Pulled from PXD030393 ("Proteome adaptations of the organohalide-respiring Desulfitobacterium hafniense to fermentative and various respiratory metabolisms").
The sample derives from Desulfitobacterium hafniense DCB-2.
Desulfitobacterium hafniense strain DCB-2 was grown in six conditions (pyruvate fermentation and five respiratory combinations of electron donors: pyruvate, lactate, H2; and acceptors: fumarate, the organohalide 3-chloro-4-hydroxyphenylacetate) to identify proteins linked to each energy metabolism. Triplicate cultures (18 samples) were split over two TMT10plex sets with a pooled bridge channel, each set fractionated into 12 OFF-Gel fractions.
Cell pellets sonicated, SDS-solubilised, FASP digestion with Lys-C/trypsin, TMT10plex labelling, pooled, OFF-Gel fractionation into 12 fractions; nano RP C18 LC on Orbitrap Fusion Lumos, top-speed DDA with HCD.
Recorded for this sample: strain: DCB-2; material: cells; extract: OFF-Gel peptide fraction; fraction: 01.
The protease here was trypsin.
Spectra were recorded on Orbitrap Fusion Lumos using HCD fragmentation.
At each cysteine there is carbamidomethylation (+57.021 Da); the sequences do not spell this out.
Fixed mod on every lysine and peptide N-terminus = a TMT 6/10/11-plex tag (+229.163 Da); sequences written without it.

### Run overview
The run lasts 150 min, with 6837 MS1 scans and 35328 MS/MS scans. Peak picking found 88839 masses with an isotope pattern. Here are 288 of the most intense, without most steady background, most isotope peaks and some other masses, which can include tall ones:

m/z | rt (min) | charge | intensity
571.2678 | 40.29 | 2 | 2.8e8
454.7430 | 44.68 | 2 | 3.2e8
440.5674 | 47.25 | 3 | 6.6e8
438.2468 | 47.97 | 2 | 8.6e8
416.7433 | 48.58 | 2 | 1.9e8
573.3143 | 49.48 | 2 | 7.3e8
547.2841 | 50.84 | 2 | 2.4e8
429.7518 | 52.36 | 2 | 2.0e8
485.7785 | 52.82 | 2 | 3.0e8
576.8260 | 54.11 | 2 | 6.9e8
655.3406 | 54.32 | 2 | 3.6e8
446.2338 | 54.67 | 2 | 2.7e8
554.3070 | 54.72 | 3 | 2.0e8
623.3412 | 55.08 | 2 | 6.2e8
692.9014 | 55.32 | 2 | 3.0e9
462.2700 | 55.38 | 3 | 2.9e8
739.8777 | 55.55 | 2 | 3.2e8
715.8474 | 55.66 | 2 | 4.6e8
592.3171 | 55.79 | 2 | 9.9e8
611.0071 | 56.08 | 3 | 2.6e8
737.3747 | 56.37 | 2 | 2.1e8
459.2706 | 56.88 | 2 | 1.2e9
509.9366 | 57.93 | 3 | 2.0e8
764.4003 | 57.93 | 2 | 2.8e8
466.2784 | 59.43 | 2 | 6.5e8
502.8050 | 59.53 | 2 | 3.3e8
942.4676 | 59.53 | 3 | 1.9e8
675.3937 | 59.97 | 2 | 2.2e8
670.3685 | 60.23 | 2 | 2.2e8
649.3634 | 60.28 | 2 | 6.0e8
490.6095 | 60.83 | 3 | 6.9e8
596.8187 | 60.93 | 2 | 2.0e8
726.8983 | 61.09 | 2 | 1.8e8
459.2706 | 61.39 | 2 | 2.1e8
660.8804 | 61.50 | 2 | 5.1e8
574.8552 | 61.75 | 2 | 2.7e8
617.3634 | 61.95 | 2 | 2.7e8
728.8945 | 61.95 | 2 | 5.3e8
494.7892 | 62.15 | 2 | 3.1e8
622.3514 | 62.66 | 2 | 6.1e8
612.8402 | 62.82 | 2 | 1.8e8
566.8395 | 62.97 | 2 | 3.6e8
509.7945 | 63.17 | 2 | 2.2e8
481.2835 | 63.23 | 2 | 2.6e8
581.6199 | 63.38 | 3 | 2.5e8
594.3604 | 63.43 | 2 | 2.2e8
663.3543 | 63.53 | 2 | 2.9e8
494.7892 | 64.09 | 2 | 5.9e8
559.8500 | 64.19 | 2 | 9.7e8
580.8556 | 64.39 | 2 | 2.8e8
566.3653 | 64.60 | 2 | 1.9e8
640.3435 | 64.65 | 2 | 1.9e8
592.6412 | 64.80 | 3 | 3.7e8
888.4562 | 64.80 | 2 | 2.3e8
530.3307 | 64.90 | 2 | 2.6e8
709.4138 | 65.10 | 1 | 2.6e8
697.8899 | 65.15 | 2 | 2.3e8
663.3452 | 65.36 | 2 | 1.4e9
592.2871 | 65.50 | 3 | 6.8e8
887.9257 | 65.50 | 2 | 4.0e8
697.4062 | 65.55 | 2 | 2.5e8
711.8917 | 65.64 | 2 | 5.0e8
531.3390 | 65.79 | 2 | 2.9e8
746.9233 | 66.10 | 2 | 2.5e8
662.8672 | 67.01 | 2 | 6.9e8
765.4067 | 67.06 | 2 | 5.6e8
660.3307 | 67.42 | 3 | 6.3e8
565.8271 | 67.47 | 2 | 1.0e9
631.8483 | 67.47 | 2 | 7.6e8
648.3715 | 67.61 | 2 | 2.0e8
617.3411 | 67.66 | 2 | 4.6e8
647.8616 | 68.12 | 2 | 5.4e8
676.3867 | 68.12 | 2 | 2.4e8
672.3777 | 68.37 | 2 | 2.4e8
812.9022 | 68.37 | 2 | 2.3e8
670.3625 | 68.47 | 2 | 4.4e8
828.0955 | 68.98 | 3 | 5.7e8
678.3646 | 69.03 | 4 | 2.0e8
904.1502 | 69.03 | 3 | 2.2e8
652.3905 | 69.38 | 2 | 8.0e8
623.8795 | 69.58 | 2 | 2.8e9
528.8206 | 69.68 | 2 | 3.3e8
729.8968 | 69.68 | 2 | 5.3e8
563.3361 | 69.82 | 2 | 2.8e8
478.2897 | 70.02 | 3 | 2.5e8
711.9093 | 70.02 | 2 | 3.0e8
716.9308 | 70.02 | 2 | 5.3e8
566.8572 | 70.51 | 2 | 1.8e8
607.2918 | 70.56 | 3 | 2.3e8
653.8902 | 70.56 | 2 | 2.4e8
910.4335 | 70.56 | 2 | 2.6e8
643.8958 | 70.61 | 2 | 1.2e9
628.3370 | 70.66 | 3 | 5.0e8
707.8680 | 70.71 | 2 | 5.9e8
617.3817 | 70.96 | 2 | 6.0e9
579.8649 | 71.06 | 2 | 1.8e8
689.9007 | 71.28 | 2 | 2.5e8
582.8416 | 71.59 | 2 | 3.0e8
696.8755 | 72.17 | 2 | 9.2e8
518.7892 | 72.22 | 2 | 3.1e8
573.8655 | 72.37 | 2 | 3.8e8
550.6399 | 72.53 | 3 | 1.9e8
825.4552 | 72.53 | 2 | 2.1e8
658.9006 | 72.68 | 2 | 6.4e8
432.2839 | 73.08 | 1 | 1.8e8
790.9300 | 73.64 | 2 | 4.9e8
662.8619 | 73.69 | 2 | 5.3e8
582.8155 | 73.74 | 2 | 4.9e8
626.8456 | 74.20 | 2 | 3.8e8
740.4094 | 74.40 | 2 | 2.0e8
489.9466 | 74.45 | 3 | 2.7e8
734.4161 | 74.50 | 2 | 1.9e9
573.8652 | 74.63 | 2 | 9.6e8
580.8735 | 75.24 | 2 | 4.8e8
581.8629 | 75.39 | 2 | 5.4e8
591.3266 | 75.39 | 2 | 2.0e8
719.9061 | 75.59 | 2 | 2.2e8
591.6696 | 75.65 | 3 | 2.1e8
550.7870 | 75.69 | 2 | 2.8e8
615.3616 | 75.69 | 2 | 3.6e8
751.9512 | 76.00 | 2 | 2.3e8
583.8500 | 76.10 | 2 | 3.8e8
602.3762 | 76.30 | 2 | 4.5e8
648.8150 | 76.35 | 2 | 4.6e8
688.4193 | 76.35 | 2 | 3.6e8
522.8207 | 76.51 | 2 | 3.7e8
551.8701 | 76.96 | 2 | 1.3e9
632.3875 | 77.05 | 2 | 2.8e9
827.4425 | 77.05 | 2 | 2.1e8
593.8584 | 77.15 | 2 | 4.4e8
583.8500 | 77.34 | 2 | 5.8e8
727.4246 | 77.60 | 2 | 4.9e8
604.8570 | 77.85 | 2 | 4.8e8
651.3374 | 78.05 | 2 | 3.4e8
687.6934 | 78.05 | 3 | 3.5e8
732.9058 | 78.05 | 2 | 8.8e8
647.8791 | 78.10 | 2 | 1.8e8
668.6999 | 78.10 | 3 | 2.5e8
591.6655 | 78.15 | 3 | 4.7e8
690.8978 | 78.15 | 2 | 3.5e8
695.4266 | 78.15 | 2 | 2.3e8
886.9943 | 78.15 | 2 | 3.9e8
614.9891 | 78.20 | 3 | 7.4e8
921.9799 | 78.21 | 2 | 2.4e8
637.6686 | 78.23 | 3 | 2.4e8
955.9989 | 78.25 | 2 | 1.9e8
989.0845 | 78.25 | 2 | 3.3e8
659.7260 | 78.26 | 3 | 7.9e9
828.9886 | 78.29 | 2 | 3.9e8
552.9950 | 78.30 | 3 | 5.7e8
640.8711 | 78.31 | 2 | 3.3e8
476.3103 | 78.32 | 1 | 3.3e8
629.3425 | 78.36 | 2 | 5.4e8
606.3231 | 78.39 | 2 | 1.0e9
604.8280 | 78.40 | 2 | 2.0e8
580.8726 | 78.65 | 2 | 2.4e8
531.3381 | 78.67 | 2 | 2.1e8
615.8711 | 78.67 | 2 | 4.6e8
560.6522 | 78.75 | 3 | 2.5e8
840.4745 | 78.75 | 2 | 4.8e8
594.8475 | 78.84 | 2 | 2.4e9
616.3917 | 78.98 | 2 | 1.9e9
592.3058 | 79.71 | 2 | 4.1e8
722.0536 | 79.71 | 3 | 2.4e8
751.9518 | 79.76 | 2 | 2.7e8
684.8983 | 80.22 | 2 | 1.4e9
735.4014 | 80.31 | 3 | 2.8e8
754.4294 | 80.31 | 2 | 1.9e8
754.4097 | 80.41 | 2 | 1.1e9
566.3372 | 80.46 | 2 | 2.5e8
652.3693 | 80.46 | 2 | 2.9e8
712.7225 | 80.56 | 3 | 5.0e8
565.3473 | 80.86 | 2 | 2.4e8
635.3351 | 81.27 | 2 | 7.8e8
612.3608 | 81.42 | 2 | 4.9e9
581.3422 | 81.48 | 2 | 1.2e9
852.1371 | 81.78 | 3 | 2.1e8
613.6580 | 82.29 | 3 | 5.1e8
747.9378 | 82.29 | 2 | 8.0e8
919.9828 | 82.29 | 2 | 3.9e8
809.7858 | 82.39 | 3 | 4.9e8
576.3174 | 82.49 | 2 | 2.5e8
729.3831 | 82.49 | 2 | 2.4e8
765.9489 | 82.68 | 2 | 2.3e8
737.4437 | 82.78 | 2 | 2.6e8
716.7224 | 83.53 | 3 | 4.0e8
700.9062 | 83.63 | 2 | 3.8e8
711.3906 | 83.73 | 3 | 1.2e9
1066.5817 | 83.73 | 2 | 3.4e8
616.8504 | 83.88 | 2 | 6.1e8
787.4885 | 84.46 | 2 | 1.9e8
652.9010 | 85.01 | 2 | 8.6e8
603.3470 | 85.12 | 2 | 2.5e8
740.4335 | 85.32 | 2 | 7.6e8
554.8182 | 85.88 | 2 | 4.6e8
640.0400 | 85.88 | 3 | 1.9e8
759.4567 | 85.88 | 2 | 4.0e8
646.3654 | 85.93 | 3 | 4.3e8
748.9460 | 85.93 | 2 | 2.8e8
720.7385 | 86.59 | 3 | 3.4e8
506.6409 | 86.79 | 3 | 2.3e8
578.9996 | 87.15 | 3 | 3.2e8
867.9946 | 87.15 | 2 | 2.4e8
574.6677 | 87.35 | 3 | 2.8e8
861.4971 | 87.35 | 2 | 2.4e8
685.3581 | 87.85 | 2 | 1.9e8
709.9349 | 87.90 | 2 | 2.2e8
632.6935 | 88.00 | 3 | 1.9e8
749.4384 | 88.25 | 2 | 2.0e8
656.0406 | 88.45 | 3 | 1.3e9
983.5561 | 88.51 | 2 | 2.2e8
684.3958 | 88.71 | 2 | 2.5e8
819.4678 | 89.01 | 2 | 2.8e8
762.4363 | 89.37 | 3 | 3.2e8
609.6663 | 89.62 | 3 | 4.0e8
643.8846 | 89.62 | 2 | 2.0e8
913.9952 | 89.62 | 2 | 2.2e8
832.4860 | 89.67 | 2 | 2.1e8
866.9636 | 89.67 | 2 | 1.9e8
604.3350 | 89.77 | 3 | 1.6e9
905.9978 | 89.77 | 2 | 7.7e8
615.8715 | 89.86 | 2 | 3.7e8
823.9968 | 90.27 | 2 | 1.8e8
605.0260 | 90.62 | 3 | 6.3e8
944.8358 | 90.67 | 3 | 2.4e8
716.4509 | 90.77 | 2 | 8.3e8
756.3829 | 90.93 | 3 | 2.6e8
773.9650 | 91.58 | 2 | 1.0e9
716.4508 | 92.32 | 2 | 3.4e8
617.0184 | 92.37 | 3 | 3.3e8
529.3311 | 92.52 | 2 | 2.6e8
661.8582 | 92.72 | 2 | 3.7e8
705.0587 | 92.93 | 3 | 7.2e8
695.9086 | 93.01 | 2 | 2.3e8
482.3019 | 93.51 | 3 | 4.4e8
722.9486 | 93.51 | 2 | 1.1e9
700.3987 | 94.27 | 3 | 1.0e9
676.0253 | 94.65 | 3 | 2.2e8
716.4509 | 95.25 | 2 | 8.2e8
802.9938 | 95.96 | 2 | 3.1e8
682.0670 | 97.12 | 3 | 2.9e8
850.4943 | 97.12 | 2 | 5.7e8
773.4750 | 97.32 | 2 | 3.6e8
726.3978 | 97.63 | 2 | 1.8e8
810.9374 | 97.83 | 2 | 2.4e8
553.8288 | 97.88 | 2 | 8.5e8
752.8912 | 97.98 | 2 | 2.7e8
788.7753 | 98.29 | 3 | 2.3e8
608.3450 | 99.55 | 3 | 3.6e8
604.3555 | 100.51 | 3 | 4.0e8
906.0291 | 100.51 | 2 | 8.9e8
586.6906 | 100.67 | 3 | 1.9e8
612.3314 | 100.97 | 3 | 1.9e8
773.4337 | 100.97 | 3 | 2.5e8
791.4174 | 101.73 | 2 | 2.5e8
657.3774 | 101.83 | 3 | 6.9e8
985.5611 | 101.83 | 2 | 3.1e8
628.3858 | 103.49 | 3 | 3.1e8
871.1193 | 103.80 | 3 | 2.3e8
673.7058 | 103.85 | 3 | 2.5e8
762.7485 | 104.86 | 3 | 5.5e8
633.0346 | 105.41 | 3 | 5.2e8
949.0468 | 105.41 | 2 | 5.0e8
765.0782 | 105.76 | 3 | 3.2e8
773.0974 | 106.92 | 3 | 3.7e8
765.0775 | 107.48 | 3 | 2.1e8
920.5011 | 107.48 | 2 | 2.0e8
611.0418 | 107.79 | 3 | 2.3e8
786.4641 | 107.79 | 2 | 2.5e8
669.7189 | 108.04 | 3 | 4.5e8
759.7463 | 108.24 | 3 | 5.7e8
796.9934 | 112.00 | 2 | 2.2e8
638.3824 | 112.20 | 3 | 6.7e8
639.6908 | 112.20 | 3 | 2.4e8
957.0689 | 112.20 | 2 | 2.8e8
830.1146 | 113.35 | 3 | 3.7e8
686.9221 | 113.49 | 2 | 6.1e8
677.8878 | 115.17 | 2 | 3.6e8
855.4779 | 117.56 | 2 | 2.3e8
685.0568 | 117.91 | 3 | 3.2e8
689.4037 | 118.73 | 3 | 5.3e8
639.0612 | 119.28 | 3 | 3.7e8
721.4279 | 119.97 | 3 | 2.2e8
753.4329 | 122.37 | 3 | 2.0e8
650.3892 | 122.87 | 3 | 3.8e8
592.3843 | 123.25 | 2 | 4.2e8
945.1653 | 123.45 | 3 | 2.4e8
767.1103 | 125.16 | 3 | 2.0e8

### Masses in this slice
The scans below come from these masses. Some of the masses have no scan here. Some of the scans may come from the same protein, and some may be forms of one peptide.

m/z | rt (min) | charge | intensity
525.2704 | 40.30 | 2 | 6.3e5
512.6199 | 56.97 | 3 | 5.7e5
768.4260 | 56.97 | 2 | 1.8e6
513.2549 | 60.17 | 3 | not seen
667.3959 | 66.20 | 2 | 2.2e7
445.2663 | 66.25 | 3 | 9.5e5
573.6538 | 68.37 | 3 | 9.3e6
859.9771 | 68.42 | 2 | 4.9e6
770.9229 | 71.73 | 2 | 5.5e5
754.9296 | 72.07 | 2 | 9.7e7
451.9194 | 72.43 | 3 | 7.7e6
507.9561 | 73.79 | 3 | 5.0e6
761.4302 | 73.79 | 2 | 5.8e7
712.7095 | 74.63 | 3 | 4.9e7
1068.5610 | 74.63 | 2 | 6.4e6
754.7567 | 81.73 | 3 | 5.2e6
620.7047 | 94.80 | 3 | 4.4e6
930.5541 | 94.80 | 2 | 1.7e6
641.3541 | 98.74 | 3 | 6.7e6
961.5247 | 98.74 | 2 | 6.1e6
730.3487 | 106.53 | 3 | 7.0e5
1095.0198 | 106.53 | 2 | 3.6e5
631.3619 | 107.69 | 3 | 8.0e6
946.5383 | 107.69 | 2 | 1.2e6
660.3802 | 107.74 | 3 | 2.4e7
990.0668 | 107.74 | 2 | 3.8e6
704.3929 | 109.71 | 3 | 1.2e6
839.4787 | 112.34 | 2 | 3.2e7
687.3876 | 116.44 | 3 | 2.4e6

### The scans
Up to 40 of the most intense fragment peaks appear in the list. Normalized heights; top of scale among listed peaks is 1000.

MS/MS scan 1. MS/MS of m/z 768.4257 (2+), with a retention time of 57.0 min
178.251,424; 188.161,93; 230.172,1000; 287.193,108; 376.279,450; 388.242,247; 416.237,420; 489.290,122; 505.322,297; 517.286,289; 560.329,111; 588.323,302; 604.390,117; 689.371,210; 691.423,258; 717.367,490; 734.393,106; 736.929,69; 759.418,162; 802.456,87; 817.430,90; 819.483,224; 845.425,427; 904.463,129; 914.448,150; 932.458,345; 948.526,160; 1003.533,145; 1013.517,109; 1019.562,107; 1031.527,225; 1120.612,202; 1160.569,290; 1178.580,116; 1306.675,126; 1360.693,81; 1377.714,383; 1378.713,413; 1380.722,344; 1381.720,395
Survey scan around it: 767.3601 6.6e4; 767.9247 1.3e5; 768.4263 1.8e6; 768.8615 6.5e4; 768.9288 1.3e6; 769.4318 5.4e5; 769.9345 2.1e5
Fragment matches: {"376.279": "y1", "505.322": "y2", "604.390": "y3", "691.423": "y4", "819.483": "y5", "948.526": "y6", "1019.562": "y7", "1120.612": "y8", "287.193": "b1", "416.237": "b2", "517.286": "b3", "588.323": "b4", "717.367": "b5", "845.425": "b6", "932.458": "b7", "1031.527": "b8", "1160.569": "b9", "802.456": "y5-NH3", "914.448": "b7-H2O", "1013.517": "b8-H2O", "388.242": "a2", "489.290": "a3", "560.329": "a4", "689.371": "a5", "817.430": "a6", "904.463": "a7", "1003.533": "a8", "759.418": "parent-H2O 2+", "230.172": "whole tag"}
What it could be:
- GETAEQSVEK - 99%

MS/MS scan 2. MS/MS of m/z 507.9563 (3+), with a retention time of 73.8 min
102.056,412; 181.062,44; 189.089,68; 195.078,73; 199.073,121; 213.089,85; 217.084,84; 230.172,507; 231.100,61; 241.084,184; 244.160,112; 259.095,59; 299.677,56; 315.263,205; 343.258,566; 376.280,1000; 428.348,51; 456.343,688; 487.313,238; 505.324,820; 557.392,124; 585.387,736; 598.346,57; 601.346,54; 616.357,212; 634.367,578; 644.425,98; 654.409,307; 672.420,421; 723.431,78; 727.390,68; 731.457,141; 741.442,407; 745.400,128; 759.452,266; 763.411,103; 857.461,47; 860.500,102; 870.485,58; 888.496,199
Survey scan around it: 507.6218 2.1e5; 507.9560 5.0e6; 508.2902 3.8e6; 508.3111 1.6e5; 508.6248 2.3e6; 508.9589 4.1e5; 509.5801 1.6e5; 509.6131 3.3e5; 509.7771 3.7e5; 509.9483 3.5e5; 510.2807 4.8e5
Fragment matches: {"376.280": "y1", "505.324": "y2", "634.367": "y3", "763.411": "y4", "343.258": "b1", "456.343": "b2", "585.387": "b3", "672.420": "b4", "759.452": "b5", "888.496": "b6", "487.313": "y2-H2O", "244.160": "y2-H2O 2+", "616.357": "y3-H2O", "745.400": "y4-H2O", "654.409": "b4-H2O", "741.442": "b5-H2O", "870.485": "b6-H2O", "315.263": "a1", "428.348": "a2", "557.392": "a3", "644.425": "a4", "731.457": "a5", "860.500": "a6", "189.089": "internal ES-CO", "199.073": "internal ES-H2O", "217.084": "internal ES", "231.100": "internal EE-CO", "241.084": "internal EE-H2O", "259.095": "internal EE", "102.056": "imm(E)", "230.172": "whole tag"}
What it could be:
- ILESSEEEK - 99%

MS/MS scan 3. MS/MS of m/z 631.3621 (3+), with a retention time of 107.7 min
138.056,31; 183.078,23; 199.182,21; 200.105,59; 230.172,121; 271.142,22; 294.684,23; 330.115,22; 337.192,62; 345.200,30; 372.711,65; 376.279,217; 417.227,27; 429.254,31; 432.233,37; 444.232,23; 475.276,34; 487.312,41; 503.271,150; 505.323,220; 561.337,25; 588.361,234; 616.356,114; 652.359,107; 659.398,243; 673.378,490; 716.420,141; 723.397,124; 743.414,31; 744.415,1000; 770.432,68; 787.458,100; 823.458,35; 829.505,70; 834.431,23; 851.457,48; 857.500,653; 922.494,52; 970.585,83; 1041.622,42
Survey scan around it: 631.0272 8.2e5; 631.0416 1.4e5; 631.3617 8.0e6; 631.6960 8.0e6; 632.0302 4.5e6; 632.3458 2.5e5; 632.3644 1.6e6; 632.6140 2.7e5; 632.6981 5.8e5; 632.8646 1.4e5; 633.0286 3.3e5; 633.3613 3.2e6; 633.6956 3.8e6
Fragment matches: {"376.279": "y1", "505.323": "y2", "652.359": "y3", "723.397": "y4", "851.457": "y5", "922.494": "y6", "345.200": "b1", "432.233": "b2", "503.271": "b3", "616.356": "b4", "673.378": "b5", "744.415": "b6", "857.500": "b7", "970.585": "b8", "1041.622": "b9", "487.312": "y2-H2O", "659.398": "y4-CH4SO", "787.458": "y5-CH4SO", "834.431": "y5-NH3", "417.227": "y5-H2O 2+", "475.276": "a3", "588.361": "a4", "716.420": "a6", "829.505": "a7", "200.105": "internal AQ", "271.142": "internal AQA", "230.172": "whole tag"}
What it could be:
- DSALGALIAQAM(+15.99)EK - 99%

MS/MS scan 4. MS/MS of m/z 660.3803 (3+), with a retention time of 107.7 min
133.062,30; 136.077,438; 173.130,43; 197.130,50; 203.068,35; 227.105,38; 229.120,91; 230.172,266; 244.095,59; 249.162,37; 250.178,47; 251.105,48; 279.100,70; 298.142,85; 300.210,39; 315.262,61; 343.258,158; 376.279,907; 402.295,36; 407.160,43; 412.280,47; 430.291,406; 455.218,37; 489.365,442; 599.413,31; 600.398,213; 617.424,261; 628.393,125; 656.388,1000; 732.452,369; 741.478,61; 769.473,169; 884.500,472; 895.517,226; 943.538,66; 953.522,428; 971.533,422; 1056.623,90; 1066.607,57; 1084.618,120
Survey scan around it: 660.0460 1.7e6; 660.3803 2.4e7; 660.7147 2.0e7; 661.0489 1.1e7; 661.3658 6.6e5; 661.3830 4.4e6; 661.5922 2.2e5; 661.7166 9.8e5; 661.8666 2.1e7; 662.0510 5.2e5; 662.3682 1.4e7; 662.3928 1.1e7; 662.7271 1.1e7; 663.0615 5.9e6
Fragment matches: {"376.279": "y1", "489.365": "y2", "617.424": "y3", "732.452": "y4", "895.517": "y5", "343.258": "b1", "430.291": "b2", "656.388": "b4", "769.473": "b5", "884.500": "b6", "971.533": "b7", "1084.618": "b8", "599.413": "y3-H2O", "600.398": "y3-NH3", "412.280": "b2-H2O", "953.522": "b7-H2O", "1066.607": "b8-H2O", "315.262": "a1", "402.295": "a2", "628.393": "a4", "741.478": "a5", "943.538": "a7", "1056.623": "a8", "203.068": "internal DS", "227.105": "internal PE", "229.120": "internal ID", "244.095": "internal DQ", "251.105": "internal YD-CO", "279.100": "internal YD", "407.160": "internal YDQ", "455.218": "internal PEID", "136.077": "imm(Y)", "230.172": "whole tag"}
What it could be:
- LSPEIDSLYDQIK - 99%

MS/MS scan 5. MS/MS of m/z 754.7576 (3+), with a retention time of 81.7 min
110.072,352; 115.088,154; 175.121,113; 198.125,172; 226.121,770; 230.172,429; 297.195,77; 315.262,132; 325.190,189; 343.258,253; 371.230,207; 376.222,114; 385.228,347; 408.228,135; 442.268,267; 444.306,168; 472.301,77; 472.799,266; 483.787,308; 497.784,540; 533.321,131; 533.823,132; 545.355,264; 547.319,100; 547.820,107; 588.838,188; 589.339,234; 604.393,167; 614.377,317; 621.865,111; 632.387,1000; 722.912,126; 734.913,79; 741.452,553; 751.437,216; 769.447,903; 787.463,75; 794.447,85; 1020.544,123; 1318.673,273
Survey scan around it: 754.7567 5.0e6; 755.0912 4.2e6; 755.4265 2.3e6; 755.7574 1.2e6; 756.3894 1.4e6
Fragment matches: {"175.121": "y1", "794.447": "y6", "1020.544": "y8", "1318.673": "y11", "343.258": "b1", "472.301": "b2", "472.799": "b4 2+", "621.865": "b7 2+", "734.913": "b9 2+", "315.262": "a1", "444.306": "a2", "230.172": "whole tag"}
What it could be:
- IEKDPSNPEYIETLR - 90%

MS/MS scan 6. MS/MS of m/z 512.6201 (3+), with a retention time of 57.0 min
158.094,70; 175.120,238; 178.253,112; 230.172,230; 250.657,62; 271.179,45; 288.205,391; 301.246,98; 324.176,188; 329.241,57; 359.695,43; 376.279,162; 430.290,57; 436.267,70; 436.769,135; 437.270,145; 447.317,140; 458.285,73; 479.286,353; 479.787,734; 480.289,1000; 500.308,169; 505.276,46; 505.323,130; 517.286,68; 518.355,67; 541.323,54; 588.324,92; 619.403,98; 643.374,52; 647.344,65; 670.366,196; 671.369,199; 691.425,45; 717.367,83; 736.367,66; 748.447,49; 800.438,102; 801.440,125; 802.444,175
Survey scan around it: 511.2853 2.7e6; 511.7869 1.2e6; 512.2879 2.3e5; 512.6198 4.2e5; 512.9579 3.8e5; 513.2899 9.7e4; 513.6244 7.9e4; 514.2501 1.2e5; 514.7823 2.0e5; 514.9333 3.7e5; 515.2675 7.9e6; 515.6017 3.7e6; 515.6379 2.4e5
The same neutral mass as scan 1, in a different charge state and at about the same time. The peaks in common include that scan's b3, b4, b5, y1, y2 and y4.
Fragment matches: {"376.279": "y1", "505.323": "y2", "691.425": "y4", "517.286": "b3", "588.324": "b4", "717.367": "b5", "230.172": "whole tag"}
What it could be:
- GETAEQSVEK - 90%

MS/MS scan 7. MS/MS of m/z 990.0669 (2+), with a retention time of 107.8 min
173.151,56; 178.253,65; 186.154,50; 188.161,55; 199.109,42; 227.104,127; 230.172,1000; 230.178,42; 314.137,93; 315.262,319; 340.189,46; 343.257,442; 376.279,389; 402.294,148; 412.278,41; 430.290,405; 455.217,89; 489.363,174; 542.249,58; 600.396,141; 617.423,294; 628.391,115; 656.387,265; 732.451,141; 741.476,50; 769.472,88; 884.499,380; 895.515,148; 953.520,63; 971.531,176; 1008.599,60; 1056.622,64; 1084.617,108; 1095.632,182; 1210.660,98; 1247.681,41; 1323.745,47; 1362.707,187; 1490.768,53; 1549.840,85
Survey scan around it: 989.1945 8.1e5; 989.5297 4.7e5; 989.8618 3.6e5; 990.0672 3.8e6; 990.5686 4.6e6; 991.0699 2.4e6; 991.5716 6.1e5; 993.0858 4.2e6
Same neutral mass as scan 4, in a different charge state and at about the same time. The peaks in common include that scan's b6, b7, b8, y1, y2, y3, y4 and y5.
Fragment matches: {"376.279": "y1", "489.363": "y2", "617.423": "y3", "732.451": "y4", "895.515": "y5", "1008.599": "y6", "1095.632": "y7", "1210.660": "y8", "1323.745": "y9", "1549.840": "y11", "343.257": "b1", "430.290": "b2", "656.387": "b4", "769.472": "b5", "884.499": "b6", "971.531": "b7", "1084.617": "b8", "1247.681": "b9", "1362.707": "b10", "1490.768": "b11", "600.396": "y3-NH3", "412.278": "b2-H2O", "953.520": "b7-H2O", "315.262": "a1", "402.294": "a2", "628.391": "a4", "741.476": "a5", "1056.622": "a8", "199.109": "internal PE-CO", "227.104": "internal PE", "314.137": "internal SPE", "340.189": "internal PEI", "455.217": "internal PEID", "542.249": "internal PEIDS", "230.172": "whole tag"}
What it could be:
- LSPEIDSLYDQIK - 99%

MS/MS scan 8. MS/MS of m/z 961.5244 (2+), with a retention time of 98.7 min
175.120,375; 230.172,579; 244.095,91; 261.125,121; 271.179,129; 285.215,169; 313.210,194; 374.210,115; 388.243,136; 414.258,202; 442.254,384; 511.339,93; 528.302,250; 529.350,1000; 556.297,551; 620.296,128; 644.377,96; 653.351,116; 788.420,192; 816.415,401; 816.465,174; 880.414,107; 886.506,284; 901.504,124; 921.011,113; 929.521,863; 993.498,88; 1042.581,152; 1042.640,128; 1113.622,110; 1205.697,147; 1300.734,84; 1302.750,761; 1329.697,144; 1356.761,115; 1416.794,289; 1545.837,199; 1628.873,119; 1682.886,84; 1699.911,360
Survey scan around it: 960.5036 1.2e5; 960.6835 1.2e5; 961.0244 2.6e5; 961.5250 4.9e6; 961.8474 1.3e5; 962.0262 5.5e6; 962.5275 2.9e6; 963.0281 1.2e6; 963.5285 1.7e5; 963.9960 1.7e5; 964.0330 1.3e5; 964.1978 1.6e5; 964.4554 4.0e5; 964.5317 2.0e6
Fragment matches: {"175.120": "y1", "529.350": "y4", "644.377": "y5", "816.465": "y7", "1042.640": "y9", "1205.697": "y10", "1302.750": "y11", "1416.794": "y12", "1545.837": "y13", "620.296": "b3", "880.414": "b5", "993.498": "b6", "271.179": "y2-NH3", "511.339": "y4-H2O", "442.254": "b2-CH4SO", "556.297": "b3-CH4SO", "653.351": "b4-CH4SO", "816.415": "b5-CH4SO", "1042.581": "b7-CH4SO", "1113.622": "b8-CH4SO", "1329.697": "b10-CH4SO", "929.521": "parent-CH4SO 2+", "374.210": "internal PYI", "230.172": "whole tag"}
What it could be:
- M(+15.99)ENPYILATDQIIR - 99%

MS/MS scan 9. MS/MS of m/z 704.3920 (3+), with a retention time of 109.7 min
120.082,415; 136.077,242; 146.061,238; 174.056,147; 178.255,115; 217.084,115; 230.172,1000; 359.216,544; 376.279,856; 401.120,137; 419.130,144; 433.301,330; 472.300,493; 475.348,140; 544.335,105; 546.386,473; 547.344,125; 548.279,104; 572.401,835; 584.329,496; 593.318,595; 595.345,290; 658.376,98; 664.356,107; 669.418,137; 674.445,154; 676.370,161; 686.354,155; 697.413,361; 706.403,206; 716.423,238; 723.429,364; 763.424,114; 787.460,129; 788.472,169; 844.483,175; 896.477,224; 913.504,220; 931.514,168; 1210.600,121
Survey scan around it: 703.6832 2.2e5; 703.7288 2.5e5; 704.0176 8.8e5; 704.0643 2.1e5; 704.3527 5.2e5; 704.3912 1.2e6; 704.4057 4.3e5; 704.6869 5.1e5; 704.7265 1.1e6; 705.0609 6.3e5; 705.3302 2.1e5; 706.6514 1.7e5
Fragment matches: {"376.279": "y1", "475.348": "y2", "572.401": "y3", "788.472": "y5", "593.318": "b3", "706.403": "b4", "896.477": "b5", "1210.600": "b8", "669.418": "y4-H2O", "120.082": "imm(F)", "230.172": "whole tag"}
What it could be:
- FTDLW(+3.99)QEGITDPVK - 90%

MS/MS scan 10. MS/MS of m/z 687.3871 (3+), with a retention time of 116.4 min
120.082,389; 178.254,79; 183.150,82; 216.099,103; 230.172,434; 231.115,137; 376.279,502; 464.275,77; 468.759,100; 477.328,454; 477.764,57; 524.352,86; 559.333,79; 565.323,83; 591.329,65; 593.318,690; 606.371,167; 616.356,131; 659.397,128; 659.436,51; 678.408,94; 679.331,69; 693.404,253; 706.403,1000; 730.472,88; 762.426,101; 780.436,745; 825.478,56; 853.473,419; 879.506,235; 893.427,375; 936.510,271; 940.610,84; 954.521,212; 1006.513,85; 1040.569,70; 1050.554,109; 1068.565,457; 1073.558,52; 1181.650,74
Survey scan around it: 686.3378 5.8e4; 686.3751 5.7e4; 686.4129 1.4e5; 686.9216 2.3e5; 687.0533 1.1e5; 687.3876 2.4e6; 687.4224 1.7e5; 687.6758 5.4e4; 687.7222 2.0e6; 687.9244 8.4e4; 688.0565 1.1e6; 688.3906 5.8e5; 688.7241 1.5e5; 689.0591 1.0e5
Fragment matches: {"376.279": "y1", "477.328": "y2", "606.371": "y3", "693.404": "y4", "780.436": "y5", "879.506": "y6", "464.275": "b2", "593.318": "b3", "706.403": "b4", "853.473": "b5", "954.521": "b6", "1068.565": "b7", "1181.650": "b8", "762.426": "y5-H2O", "936.510": "b6-H2O", "1050.554": "b7-H2O", "565.323": "a3", "678.408": "a4", "825.478": "a5", "1040.569": "a7", "216.099": "internal TN", "120.082": "imm(F)", "230.172": "whole tag"}
What it could be:
- SFEIFTNLVSSETK - 99%

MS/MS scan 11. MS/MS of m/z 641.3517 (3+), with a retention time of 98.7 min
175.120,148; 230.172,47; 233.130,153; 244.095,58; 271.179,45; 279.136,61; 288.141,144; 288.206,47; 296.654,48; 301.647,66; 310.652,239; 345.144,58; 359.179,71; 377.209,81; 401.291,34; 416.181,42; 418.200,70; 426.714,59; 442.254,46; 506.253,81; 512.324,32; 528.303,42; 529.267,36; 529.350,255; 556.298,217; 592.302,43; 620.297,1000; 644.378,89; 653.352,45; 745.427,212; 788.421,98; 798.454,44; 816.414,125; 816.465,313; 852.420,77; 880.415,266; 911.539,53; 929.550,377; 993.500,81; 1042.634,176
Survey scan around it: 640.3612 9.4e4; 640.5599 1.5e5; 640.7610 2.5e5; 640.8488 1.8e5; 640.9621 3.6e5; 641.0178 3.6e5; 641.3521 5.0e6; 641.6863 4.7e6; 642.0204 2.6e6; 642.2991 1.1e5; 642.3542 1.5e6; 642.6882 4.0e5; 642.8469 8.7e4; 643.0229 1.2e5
Same neutral mass as scan 8, at another charge and at about the same time. Shared peaks include scan 8's b3, b5, b6, y1, y4, y5, y7 and y9.
Fragment matches: {"175.120": "y1", "288.206": "y2", "401.291": "y3", "529.350": "y4", "644.378": "y5", "745.427": "y6", "816.465": "y7", "929.550": "y8", "1042.634": "y9", "377.209": "b1", "506.253": "b2", "620.297": "b3", "880.415": "b5", "993.500": "b6", "271.179": "y2-NH3", "512.324": "y4-NH3", "798.454": "y7-H2O", "911.539": "y8-H2O", "442.254": "b2-CH4SO", "556.298": "b3-CH4SO", "653.352": "b4-CH4SO", "816.414": "b5-CH4SO", "592.302": "a3", "852.420": "a5", "244.095": "internal EN", "345.144": "internal TDQ", "416.181": "internal ATDQ", "230.172": "whole tag"}
What it could be:
- M(+15.99)ENPYILATDQIIR - 99%

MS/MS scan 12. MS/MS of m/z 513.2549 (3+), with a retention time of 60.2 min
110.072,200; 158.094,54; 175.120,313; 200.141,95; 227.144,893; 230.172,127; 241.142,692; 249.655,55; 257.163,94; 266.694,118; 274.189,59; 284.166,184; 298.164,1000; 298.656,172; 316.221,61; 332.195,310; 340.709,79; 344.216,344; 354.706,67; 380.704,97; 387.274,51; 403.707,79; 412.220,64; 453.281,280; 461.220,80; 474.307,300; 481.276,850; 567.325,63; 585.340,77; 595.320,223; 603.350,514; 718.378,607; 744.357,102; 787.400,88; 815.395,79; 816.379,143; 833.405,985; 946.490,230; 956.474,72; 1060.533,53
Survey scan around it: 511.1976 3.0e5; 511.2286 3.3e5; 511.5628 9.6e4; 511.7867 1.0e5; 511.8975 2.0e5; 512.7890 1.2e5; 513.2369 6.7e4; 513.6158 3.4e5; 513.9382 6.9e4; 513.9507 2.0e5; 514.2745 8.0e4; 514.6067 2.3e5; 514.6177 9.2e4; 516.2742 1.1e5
Fragment matches: nothing assigned
What it could be: unassigned

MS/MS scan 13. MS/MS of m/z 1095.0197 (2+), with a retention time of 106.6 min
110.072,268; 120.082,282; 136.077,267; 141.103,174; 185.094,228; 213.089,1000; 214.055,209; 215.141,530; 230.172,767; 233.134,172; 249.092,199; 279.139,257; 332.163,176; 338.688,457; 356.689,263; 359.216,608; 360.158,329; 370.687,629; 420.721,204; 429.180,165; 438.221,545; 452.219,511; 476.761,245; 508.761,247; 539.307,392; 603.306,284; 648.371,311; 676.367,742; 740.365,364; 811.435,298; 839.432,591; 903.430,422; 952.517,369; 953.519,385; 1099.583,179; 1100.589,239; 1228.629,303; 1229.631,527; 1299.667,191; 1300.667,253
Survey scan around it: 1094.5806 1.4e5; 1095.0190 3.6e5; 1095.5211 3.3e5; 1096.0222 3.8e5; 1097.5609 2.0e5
Fragment matches: {"279.139": "y2", "359.216": "b1", "603.306": "b3", "740.365": "b4", "903.430": "b5", "215.141": "y2-CH4SO", "539.307": "b3-CH4SO", "676.367": "b4-CH4SO", "839.432": "b5-CH4SO", "952.517": "b6-CH4SO", "1099.583": "b7-CH4SO", "1228.629": "b8-CH4SO", "1299.667": "b9-CH4SO", "110.072": "imm(H)", "120.082": "imm(F)", "136.077": "imm(Y)", "230.172": "whole tag", "953.519": "b6-CH4SO iso1", "1100.589": "b7-CH4SO iso1", "1300.667": "b9-CH4SO iso1"}
What it could be:
- EPM(+15.99)HYIFEAPDFSTM(+15.99)I - 90%

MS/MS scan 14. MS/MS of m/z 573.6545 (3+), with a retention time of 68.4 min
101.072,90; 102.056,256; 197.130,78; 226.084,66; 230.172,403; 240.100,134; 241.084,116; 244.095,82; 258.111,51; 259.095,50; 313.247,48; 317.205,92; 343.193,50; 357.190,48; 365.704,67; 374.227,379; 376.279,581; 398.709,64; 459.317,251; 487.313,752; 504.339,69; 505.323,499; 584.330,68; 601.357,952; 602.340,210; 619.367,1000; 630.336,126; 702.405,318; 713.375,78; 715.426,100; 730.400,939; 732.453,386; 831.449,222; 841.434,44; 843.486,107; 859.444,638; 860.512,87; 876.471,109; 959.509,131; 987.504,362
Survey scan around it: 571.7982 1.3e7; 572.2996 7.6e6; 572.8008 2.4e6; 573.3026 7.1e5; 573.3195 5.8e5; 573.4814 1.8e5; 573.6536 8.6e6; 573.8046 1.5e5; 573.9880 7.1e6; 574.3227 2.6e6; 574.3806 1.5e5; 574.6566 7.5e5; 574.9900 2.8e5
Fragment matches: {"376.279": "y1", "505.323": "y2", "619.367": "y3", "732.453": "y4", "860.512": "y5", "317.205": "b1", "374.227": "b2", "487.313": "b3", "601.357": "b4", "730.400": "b5", "859.444": "b6", "987.504": "b7", "602.340": "y3-NH3", "715.426": "y4-NH3", "843.486": "y5-NH3", "584.330": "b4-NH3", "713.375": "b5-NH3", "841.434": "b6-H2O", "459.317": "a3", "702.405": "a5", "831.449": "a6", "959.509": "a7", "226.084": "internal NE-H2O", "240.100": "internal EQ-H2O", "241.084": "internal EE-H2O", "244.095": "internal NE", "258.111": "internal EQ", "259.095": "internal EE", "101.072": "imm(Q)", "102.056": "imm(E)", "230.172": "whole tag"}
What it could be:
- SGLNEEQLNEK - 99%

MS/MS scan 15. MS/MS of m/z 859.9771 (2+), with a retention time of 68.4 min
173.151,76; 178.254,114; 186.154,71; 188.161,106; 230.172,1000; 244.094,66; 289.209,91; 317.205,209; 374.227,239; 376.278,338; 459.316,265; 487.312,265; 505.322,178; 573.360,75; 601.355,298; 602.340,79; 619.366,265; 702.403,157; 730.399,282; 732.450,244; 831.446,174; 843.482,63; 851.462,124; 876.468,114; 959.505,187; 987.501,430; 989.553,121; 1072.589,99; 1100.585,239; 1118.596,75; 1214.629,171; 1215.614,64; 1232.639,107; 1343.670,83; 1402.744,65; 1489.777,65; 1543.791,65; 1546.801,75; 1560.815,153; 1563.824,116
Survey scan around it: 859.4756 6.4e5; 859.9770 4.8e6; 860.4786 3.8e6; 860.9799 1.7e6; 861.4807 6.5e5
The same neutral mass as scan 14, at another charge and at about the same time. Recurring here: scan 14's b3, b4, b5, b7, y1, y2, y3 and y4.
Fragment matches: {"376.278": "y1", "505.322": "y2", "619.366": "y3", "732.450": "y4", "989.553": "y6", "1118.596": "y7", "1232.639": "y8", "1402.744": "y10", "317.205": "b1", "374.227": "b2", "487.312": "b3", "601.355": "b4", "730.399": "b5", "987.501": "b7", "1100.585": "b8", "1214.629": "b9", "1343.670": "b10", "602.340": "y3-NH3", "843.482": "y5-NH3", "1215.614": "y8-NH3", "289.209": "a1", "459.316": "a3", "573.360": "a4", "702.403": "a5", "959.505": "a7", "1072.589": "a8", "851.462": "parent-NH3 2+", "244.094": "internal NE", "230.172": "whole tag"}
What it could be:
- SGLNEEQLNEK - 99%

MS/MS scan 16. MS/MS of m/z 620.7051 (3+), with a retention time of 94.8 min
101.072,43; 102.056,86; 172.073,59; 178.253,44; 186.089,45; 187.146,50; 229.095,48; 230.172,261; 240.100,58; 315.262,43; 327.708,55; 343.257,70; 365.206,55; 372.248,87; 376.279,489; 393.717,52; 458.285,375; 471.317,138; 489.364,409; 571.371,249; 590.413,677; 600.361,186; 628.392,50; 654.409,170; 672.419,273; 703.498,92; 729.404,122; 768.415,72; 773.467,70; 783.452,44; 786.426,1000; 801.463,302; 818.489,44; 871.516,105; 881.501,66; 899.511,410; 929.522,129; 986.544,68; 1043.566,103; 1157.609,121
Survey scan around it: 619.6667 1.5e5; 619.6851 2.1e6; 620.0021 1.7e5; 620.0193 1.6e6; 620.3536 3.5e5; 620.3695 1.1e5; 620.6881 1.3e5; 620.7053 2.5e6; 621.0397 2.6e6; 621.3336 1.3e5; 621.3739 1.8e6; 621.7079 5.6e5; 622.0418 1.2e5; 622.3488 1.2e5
Fragment matches: {"376.279": "y1", "489.364": "y2", "590.413": "y3", "703.498": "y4", "343.257": "b1", "458.285": "b2", "571.371": "b3", "672.419": "b4", "801.463": "b5", "929.522": "b6", "986.544": "b7", "1043.566": "b8", "1157.609": "b9", "654.409": "b4-H2O", "783.452": "b5-H2O", "315.262": "a1", "773.467": "a5", "172.073": "internal GN", "186.089": "internal QG", "229.095": "internal GGN", "101.072": "imm(Q)", "102.056": "imm(E)", "230.172": "whole tag"}
What it could be:
- IDLTEQGGNITLK - 99%

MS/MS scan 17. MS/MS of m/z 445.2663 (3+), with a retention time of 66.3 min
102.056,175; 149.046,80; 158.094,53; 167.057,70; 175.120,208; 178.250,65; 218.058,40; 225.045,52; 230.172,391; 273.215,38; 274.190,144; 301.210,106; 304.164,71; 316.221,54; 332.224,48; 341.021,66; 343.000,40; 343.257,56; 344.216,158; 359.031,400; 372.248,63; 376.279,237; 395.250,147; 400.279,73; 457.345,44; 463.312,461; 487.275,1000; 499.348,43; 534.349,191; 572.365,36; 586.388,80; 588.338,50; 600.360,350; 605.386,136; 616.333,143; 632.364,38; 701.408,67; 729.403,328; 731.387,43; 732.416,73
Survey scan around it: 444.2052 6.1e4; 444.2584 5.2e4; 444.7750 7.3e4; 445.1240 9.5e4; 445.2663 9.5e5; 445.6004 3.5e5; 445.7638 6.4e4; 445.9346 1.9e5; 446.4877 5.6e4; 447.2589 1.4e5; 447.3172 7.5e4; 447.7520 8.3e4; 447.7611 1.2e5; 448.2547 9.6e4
Fragment matches: {"376.279": "y1", "463.312": "y2", "534.349": "y3", "605.386": "y4", "301.210": "b1", "372.248": "b2", "487.275": "b3", "600.360": "b4", "729.403": "b5", "273.215": "a1", "572.365": "a4", "701.408": "a5", "102.056": "imm(E)", "230.172": "whole tag"}
What it could be:
- AADIEAASK - 99%

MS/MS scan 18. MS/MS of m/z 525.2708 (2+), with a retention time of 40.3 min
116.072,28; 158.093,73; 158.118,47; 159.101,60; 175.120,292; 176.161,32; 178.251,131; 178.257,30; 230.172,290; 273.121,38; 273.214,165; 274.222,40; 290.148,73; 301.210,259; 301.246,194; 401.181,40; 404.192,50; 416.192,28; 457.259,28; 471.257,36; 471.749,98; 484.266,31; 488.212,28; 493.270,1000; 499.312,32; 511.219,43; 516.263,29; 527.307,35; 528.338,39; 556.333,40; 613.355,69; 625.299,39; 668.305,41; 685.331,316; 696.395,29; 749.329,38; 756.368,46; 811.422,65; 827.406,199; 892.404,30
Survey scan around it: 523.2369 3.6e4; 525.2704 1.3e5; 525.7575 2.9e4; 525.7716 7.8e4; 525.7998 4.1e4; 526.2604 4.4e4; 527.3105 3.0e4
Fragment matches: {"175.120": "y1", "290.148": "y2", "749.329": "y7", "301.210": "b1", "556.333": "b4", "613.355": "b5", "158.093": "y1-NH3", "273.121": "y2-NH3", "685.331": "y7-CH4SO", "696.395": "b6-CH4SO", "811.422": "b7-CH4SO", "273.214": "a1", "528.338": "a4", "493.270": "parent-CH4SO 2+", "516.263": "parent-H2O 2+", "230.172": "whole tag"}
What it could be:
- APGTGM(+15.99)DR - 99%

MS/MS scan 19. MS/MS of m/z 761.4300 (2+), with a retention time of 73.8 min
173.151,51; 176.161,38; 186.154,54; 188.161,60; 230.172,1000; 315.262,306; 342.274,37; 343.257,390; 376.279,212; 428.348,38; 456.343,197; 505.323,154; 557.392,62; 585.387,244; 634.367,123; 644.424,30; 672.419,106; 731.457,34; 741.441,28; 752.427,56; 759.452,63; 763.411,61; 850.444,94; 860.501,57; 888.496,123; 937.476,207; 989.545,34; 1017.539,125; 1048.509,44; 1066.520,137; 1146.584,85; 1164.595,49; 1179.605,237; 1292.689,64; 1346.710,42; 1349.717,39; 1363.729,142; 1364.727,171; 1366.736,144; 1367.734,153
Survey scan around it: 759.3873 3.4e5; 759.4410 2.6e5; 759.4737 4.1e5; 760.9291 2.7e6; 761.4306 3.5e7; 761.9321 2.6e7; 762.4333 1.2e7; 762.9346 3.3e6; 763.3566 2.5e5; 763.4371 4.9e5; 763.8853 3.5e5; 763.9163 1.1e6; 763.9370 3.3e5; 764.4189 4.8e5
The same neutral mass as scan 2, in a different charge state and at about the same time. The peaks in common include that scan's b3, b4, b5, b6, y1, y2, y3 and y4.
Fragment matches: {"376.279": "y1", "505.323": "y2", "634.367": "y3", "763.411": "y4", "850.444": "y5", "937.476": "y6", "1066.520": "y7", "1179.605": "y8", "343.257": "b1", "456.343": "b2", "585.387": "b3", "672.419": "b4", "759.452": "b5", "888.496": "b6", "1017.539": "b7", "1146.584": "b8", "1048.509": "y7-H2O", "741.441": "b5-H2O", "315.262": "a1", "428.348": "a2", "557.392": "a3", "644.424": "a4", "731.457": "a5", "860.501": "a6", "989.545": "a7", "752.427": "parent-H2O 2+", "230.172": "whole tag"}
What it could be:
- ILESSEEEK - 99%

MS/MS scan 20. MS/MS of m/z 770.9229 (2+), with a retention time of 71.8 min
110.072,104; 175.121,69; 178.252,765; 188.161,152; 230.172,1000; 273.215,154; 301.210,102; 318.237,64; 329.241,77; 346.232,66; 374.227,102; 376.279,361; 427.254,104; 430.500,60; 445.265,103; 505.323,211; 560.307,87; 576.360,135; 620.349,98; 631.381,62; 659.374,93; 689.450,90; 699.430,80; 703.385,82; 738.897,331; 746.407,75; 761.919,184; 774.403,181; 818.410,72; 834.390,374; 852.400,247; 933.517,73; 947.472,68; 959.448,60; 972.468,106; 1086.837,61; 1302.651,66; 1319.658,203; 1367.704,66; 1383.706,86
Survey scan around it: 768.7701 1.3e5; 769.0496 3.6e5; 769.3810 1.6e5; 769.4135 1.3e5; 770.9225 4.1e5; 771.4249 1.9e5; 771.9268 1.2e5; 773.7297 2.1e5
Fragment matches: nothing assigned
What it could be: unknown

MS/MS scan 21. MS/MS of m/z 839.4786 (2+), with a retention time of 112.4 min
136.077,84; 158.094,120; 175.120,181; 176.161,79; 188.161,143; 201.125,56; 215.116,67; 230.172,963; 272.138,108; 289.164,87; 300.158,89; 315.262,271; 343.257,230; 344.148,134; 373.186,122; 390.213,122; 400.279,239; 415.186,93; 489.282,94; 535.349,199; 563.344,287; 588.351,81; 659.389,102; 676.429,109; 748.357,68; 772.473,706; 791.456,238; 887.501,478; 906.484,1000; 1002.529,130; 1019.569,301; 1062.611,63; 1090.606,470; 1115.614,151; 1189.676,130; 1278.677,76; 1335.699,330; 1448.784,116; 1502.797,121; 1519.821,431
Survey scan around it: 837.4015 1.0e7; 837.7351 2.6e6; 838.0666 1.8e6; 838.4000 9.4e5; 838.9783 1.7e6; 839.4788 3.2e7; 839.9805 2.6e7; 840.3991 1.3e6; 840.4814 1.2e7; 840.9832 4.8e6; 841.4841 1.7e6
Fragment matches: {"175.120": "y1", "289.164": "y3", "390.213": "y4", "489.282": "y5", "588.351": "y6", "659.389": "y7", "772.473": "y8", "887.501": "y9", "1002.529": "y10", "1115.614": "y11", "1278.677": "y12", "1335.699": "y13", "343.257": "b1", "400.279": "b2", "563.344": "b3", "676.429": "b4", "791.456": "b5", "906.484": "b6", "1019.569": "b7", "1090.606": "b8", "1189.676": "b9", "158.094": "y1-NH3", "215.116": "y2-NH3", "272.138": "y3-NH3", "373.186": "y4-NH3", "315.262": "a1", "535.349": "a3", "1062.611": "a8", "201.125": "internal VT", "300.158": "internal DLA", "344.148": "internal LDD", "415.186": "internal DDLA", "136.077": "imm(Y)", "230.172": "whole tag"}
What it could be:
- LGYLDDLAVVTGGR - 99%

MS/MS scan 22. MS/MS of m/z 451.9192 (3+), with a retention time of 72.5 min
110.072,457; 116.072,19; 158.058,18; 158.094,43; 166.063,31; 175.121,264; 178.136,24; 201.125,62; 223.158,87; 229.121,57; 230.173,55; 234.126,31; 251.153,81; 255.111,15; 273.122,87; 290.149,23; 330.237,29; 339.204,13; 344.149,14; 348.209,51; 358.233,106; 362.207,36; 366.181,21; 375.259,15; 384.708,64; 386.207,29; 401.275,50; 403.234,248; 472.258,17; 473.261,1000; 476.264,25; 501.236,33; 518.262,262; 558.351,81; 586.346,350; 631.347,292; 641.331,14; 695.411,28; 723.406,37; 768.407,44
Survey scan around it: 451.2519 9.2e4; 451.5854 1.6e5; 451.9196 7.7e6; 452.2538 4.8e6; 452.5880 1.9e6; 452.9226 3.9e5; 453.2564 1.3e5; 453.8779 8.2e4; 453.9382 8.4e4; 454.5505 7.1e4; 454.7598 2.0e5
Fragment matches: {"175.121": "y1", "290.149": "y2", "403.234": "y3", "518.262": "y4", "631.347": "y5", "768.407": "y6", "384.708": "y6 2+", "358.233": "b1", "473.261": "b2", "586.346": "b3", "723.406": "b4", "362.207": "b4 2+", "476.264": "b6 2+", "158.094": "y1-NH3", "273.122": "y2-NH3", "386.207": "y3-NH3", "501.236": "y4-NH3", "330.237": "a1", "558.351": "a3", "695.411": "a4", "201.125": "internal DL-CO", "223.158": "internal LH-CO", "229.121": "internal DL", "251.153": "internal LH", "344.149": "internal DLD", "366.181": "internal DLH", "110.072": "imm(H)", "230.173": "whole tag"}
What it could be:
- QDLHIDLDR - 99%

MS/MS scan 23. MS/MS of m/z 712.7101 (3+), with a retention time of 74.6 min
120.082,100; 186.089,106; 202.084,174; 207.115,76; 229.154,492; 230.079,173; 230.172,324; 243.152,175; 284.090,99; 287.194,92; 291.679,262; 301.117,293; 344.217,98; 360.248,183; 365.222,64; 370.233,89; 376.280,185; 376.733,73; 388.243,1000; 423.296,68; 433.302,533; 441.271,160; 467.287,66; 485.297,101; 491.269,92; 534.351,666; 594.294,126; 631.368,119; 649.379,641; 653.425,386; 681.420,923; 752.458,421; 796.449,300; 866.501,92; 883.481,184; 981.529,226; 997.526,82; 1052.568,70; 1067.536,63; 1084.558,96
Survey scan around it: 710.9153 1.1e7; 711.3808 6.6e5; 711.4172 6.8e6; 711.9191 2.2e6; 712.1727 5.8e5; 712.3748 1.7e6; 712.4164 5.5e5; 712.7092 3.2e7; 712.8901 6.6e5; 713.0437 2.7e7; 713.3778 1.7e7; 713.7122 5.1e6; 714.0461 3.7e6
Fragment matches: {"376.280": "y1", "433.302": "y2", "534.351": "y3", "649.379": "y4", "796.449": "y5", "883.481": "y6", "997.526": "y7", "1084.558": "y8", "287.194": "b1", "388.243": "b2", "485.297": "b3", "681.420": "b5", "752.458": "b6", "866.501": "b7", "981.529": "b8", "1052.568": "b9", "631.368": "y4-H2O", "1067.536": "y8-NH3", "370.233": "b2-H2O", "467.287": "b3-H2O", "360.248": "a2", "653.425": "a5", "186.089": "internal AN", "202.084": "internal SN", "230.079": "internal ND", "301.117": "internal AND", "365.222": "internal PPVA", "594.294": "internal PPVAND", "120.082": "imm(F)", "230.172": "whole tag"}
What it could be:
- GTPPVANDASNSFDTGK - 99%

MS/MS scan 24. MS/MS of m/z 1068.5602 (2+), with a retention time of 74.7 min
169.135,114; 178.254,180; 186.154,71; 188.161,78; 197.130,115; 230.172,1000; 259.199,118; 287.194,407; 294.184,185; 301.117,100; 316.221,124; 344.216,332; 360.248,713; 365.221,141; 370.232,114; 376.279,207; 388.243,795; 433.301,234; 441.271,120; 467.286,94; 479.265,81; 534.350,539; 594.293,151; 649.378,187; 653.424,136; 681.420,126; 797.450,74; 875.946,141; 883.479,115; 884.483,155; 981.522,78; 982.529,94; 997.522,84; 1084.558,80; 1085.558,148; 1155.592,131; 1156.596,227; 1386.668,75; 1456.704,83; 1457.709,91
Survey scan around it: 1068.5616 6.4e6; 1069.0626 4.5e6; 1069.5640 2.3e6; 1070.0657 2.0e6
Same neutral mass as scan 23, in a different charge state and at about the same time. Recurring here: scan 23's b8, y1, y2, y3, y4, y6, y7 and y8.
Fragment matches: {"376.279": "y1", "433.301": "y2", "534.350": "y3", "649.378": "y4", "883.479": "y6", "997.522": "y7", "1084.558": "y8", "1155.592": "y9", "287.194": "b1", "388.243": "b2", "681.420": "b5", "981.522": "b8", "370.232": "b2-H2O", "467.286": "b3-H2O", "259.199": "a1", "360.248": "a2", "653.424": "a5", "169.135": "internal PV-CO", "197.130": "internal PV", "294.184": "internal PPV", "301.117": "internal AND", "365.221": "internal PPVA", "479.265": "internal PPVAN", "594.293": "internal PPVAND", "230.172": "whole tag", "982.529": "b8 iso1"}
What it could be:
- GTPPVANDASNSFDTGK - 99%

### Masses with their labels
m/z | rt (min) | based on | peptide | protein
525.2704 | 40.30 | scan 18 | APGTGM(+15.99)DR | 60 kDa chaperonin (B8FVZ4)
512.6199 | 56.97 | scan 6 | GETAEQSVEK | Prokaryotic membrane lipoprotein lipid attachment site profile (B8FYR9)
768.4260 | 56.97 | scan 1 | GETAEQSVEK | Prokaryotic membrane lipoprotein lipid attachment site profile (B8FYR9)
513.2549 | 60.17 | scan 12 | no label | -
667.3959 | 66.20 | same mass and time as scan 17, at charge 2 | AADIEAASK | Prokaryotic membrane lipoprotein lipid attachment site profile (B8FYR9)
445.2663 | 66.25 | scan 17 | AADIEAASK | Prokaryotic membrane lipoprotein lipid attachment site profile (B8FYR9)
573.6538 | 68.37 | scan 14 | SGLNEEQLNEK | Prokaryotic membrane lipoprotein lipid attachment site profile (B8FYR9)
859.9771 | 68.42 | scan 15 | SGLNEEQLNEK | Prokaryotic membrane lipoprotein lipid attachment site profile (B8FYR9)
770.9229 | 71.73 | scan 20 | no label | -
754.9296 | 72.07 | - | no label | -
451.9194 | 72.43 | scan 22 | QDLHIDLDR | Stage 0 sporulation protein A homolog (B8FT44)
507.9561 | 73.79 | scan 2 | ILESSEEEK | Prokaryotic membrane lipoprotein lipid attachment site profile (B8FYR9)
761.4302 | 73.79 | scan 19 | ILESSEEEK | Prokaryotic membrane lipoprotein lipid attachment site profile (B8FYR9)
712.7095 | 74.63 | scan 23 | GTPPVANDASNSFDTGK | Prokaryotic membrane lipoprotein lipid attachment site profile (B8FYR9)
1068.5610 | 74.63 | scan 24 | GTPPVANDASNSFDTGK | Prokaryotic membrane lipoprotein lipid attachment site profile (B8FYR9)
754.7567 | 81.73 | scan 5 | IEKDPSNPEYIETLR | Stage 0 sporulation protein A homolog (B8FT44)
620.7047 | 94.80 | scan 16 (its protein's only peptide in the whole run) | IDLTEQGGNITLK | DUF1934 domain-containing protein (B8G0A6) (rests on one peptide)
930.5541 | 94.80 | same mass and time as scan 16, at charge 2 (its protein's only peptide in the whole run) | IDLTEQGGNITLK | DUF1934 domain-containing protein (B8G0A6) (rests on one peptide)
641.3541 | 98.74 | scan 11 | M(+15.99)ENPYILATDQIIR | 60 kDa chaperonin (B8FVZ4)
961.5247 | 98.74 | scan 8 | M(+15.99)ENPYILATDQIIR | 60 kDa chaperonin (B8FVZ4)
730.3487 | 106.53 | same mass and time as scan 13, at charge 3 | EPM(+15.99)HYIFEAPDFSTM(+15.99)I | 60 kDa chaperonin (B8FVZ4)
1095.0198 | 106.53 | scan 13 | EPM(+15.99)HYIFEAPDFSTM(+15.99)I | 60 kDa chaperonin (B8FVZ4)
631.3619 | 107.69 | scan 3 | DSALGALIAQAM(+15.99)EK | 60 kDa chaperonin (B8FVZ4)
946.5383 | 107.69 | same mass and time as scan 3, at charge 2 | DSALGALIAQAM(+15.99)EK | 60 kDa chaperonin (B8FVZ4)
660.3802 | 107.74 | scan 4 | LSPEIDSLYDQIK | Prokaryotic membrane lipoprotein lipid attachment site profile (B8FYR9)
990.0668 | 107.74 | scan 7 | LSPEIDSLYDQIK | Prokaryotic membrane lipoprotein lipid attachment site profile (B8FYR9)
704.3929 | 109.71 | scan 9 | FTDLW(+3.99)QEGITDPVK | 60 kDa chaperonin (B8FVZ4)
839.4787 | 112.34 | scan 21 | LGYLDDLAVVTGGR | 60 kDa chaperonin (B8FVZ4)
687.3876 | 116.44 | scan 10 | SFEIFTNLVSSETK | Prokaryotic membrane lipoprotein lipid attachment site profile (B8FYR9)

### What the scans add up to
- Scans 1, 2, 4, 6, 7, 10, 14, 15, 17, 19, 23 and 24: 7 peptides of Prokaryotic membrane lipoprotein lipid attachment site profile (Dhaf_2969, B8FYR9). These scans cover residues 30-39, 46-54, 93-101, 131-155 and 285-314 of its 330 residues.
- Scans 3, 8, 9, 11, 13, 18 and 21: 6 peptides of 60 kDa chaperonin (Dhaf_0716, B8FVZ4). These scans cover residues 157-170, 217-230, 280-301, 487-500 and 526-541 of its 541 residues.
- Scans 5 and 22: 2 peptides of Stage 0 sporulation protein A homolog (Dhaf_4050, B8FT44). These scans cover residues 134-142 and 205-219 of its 227 residues.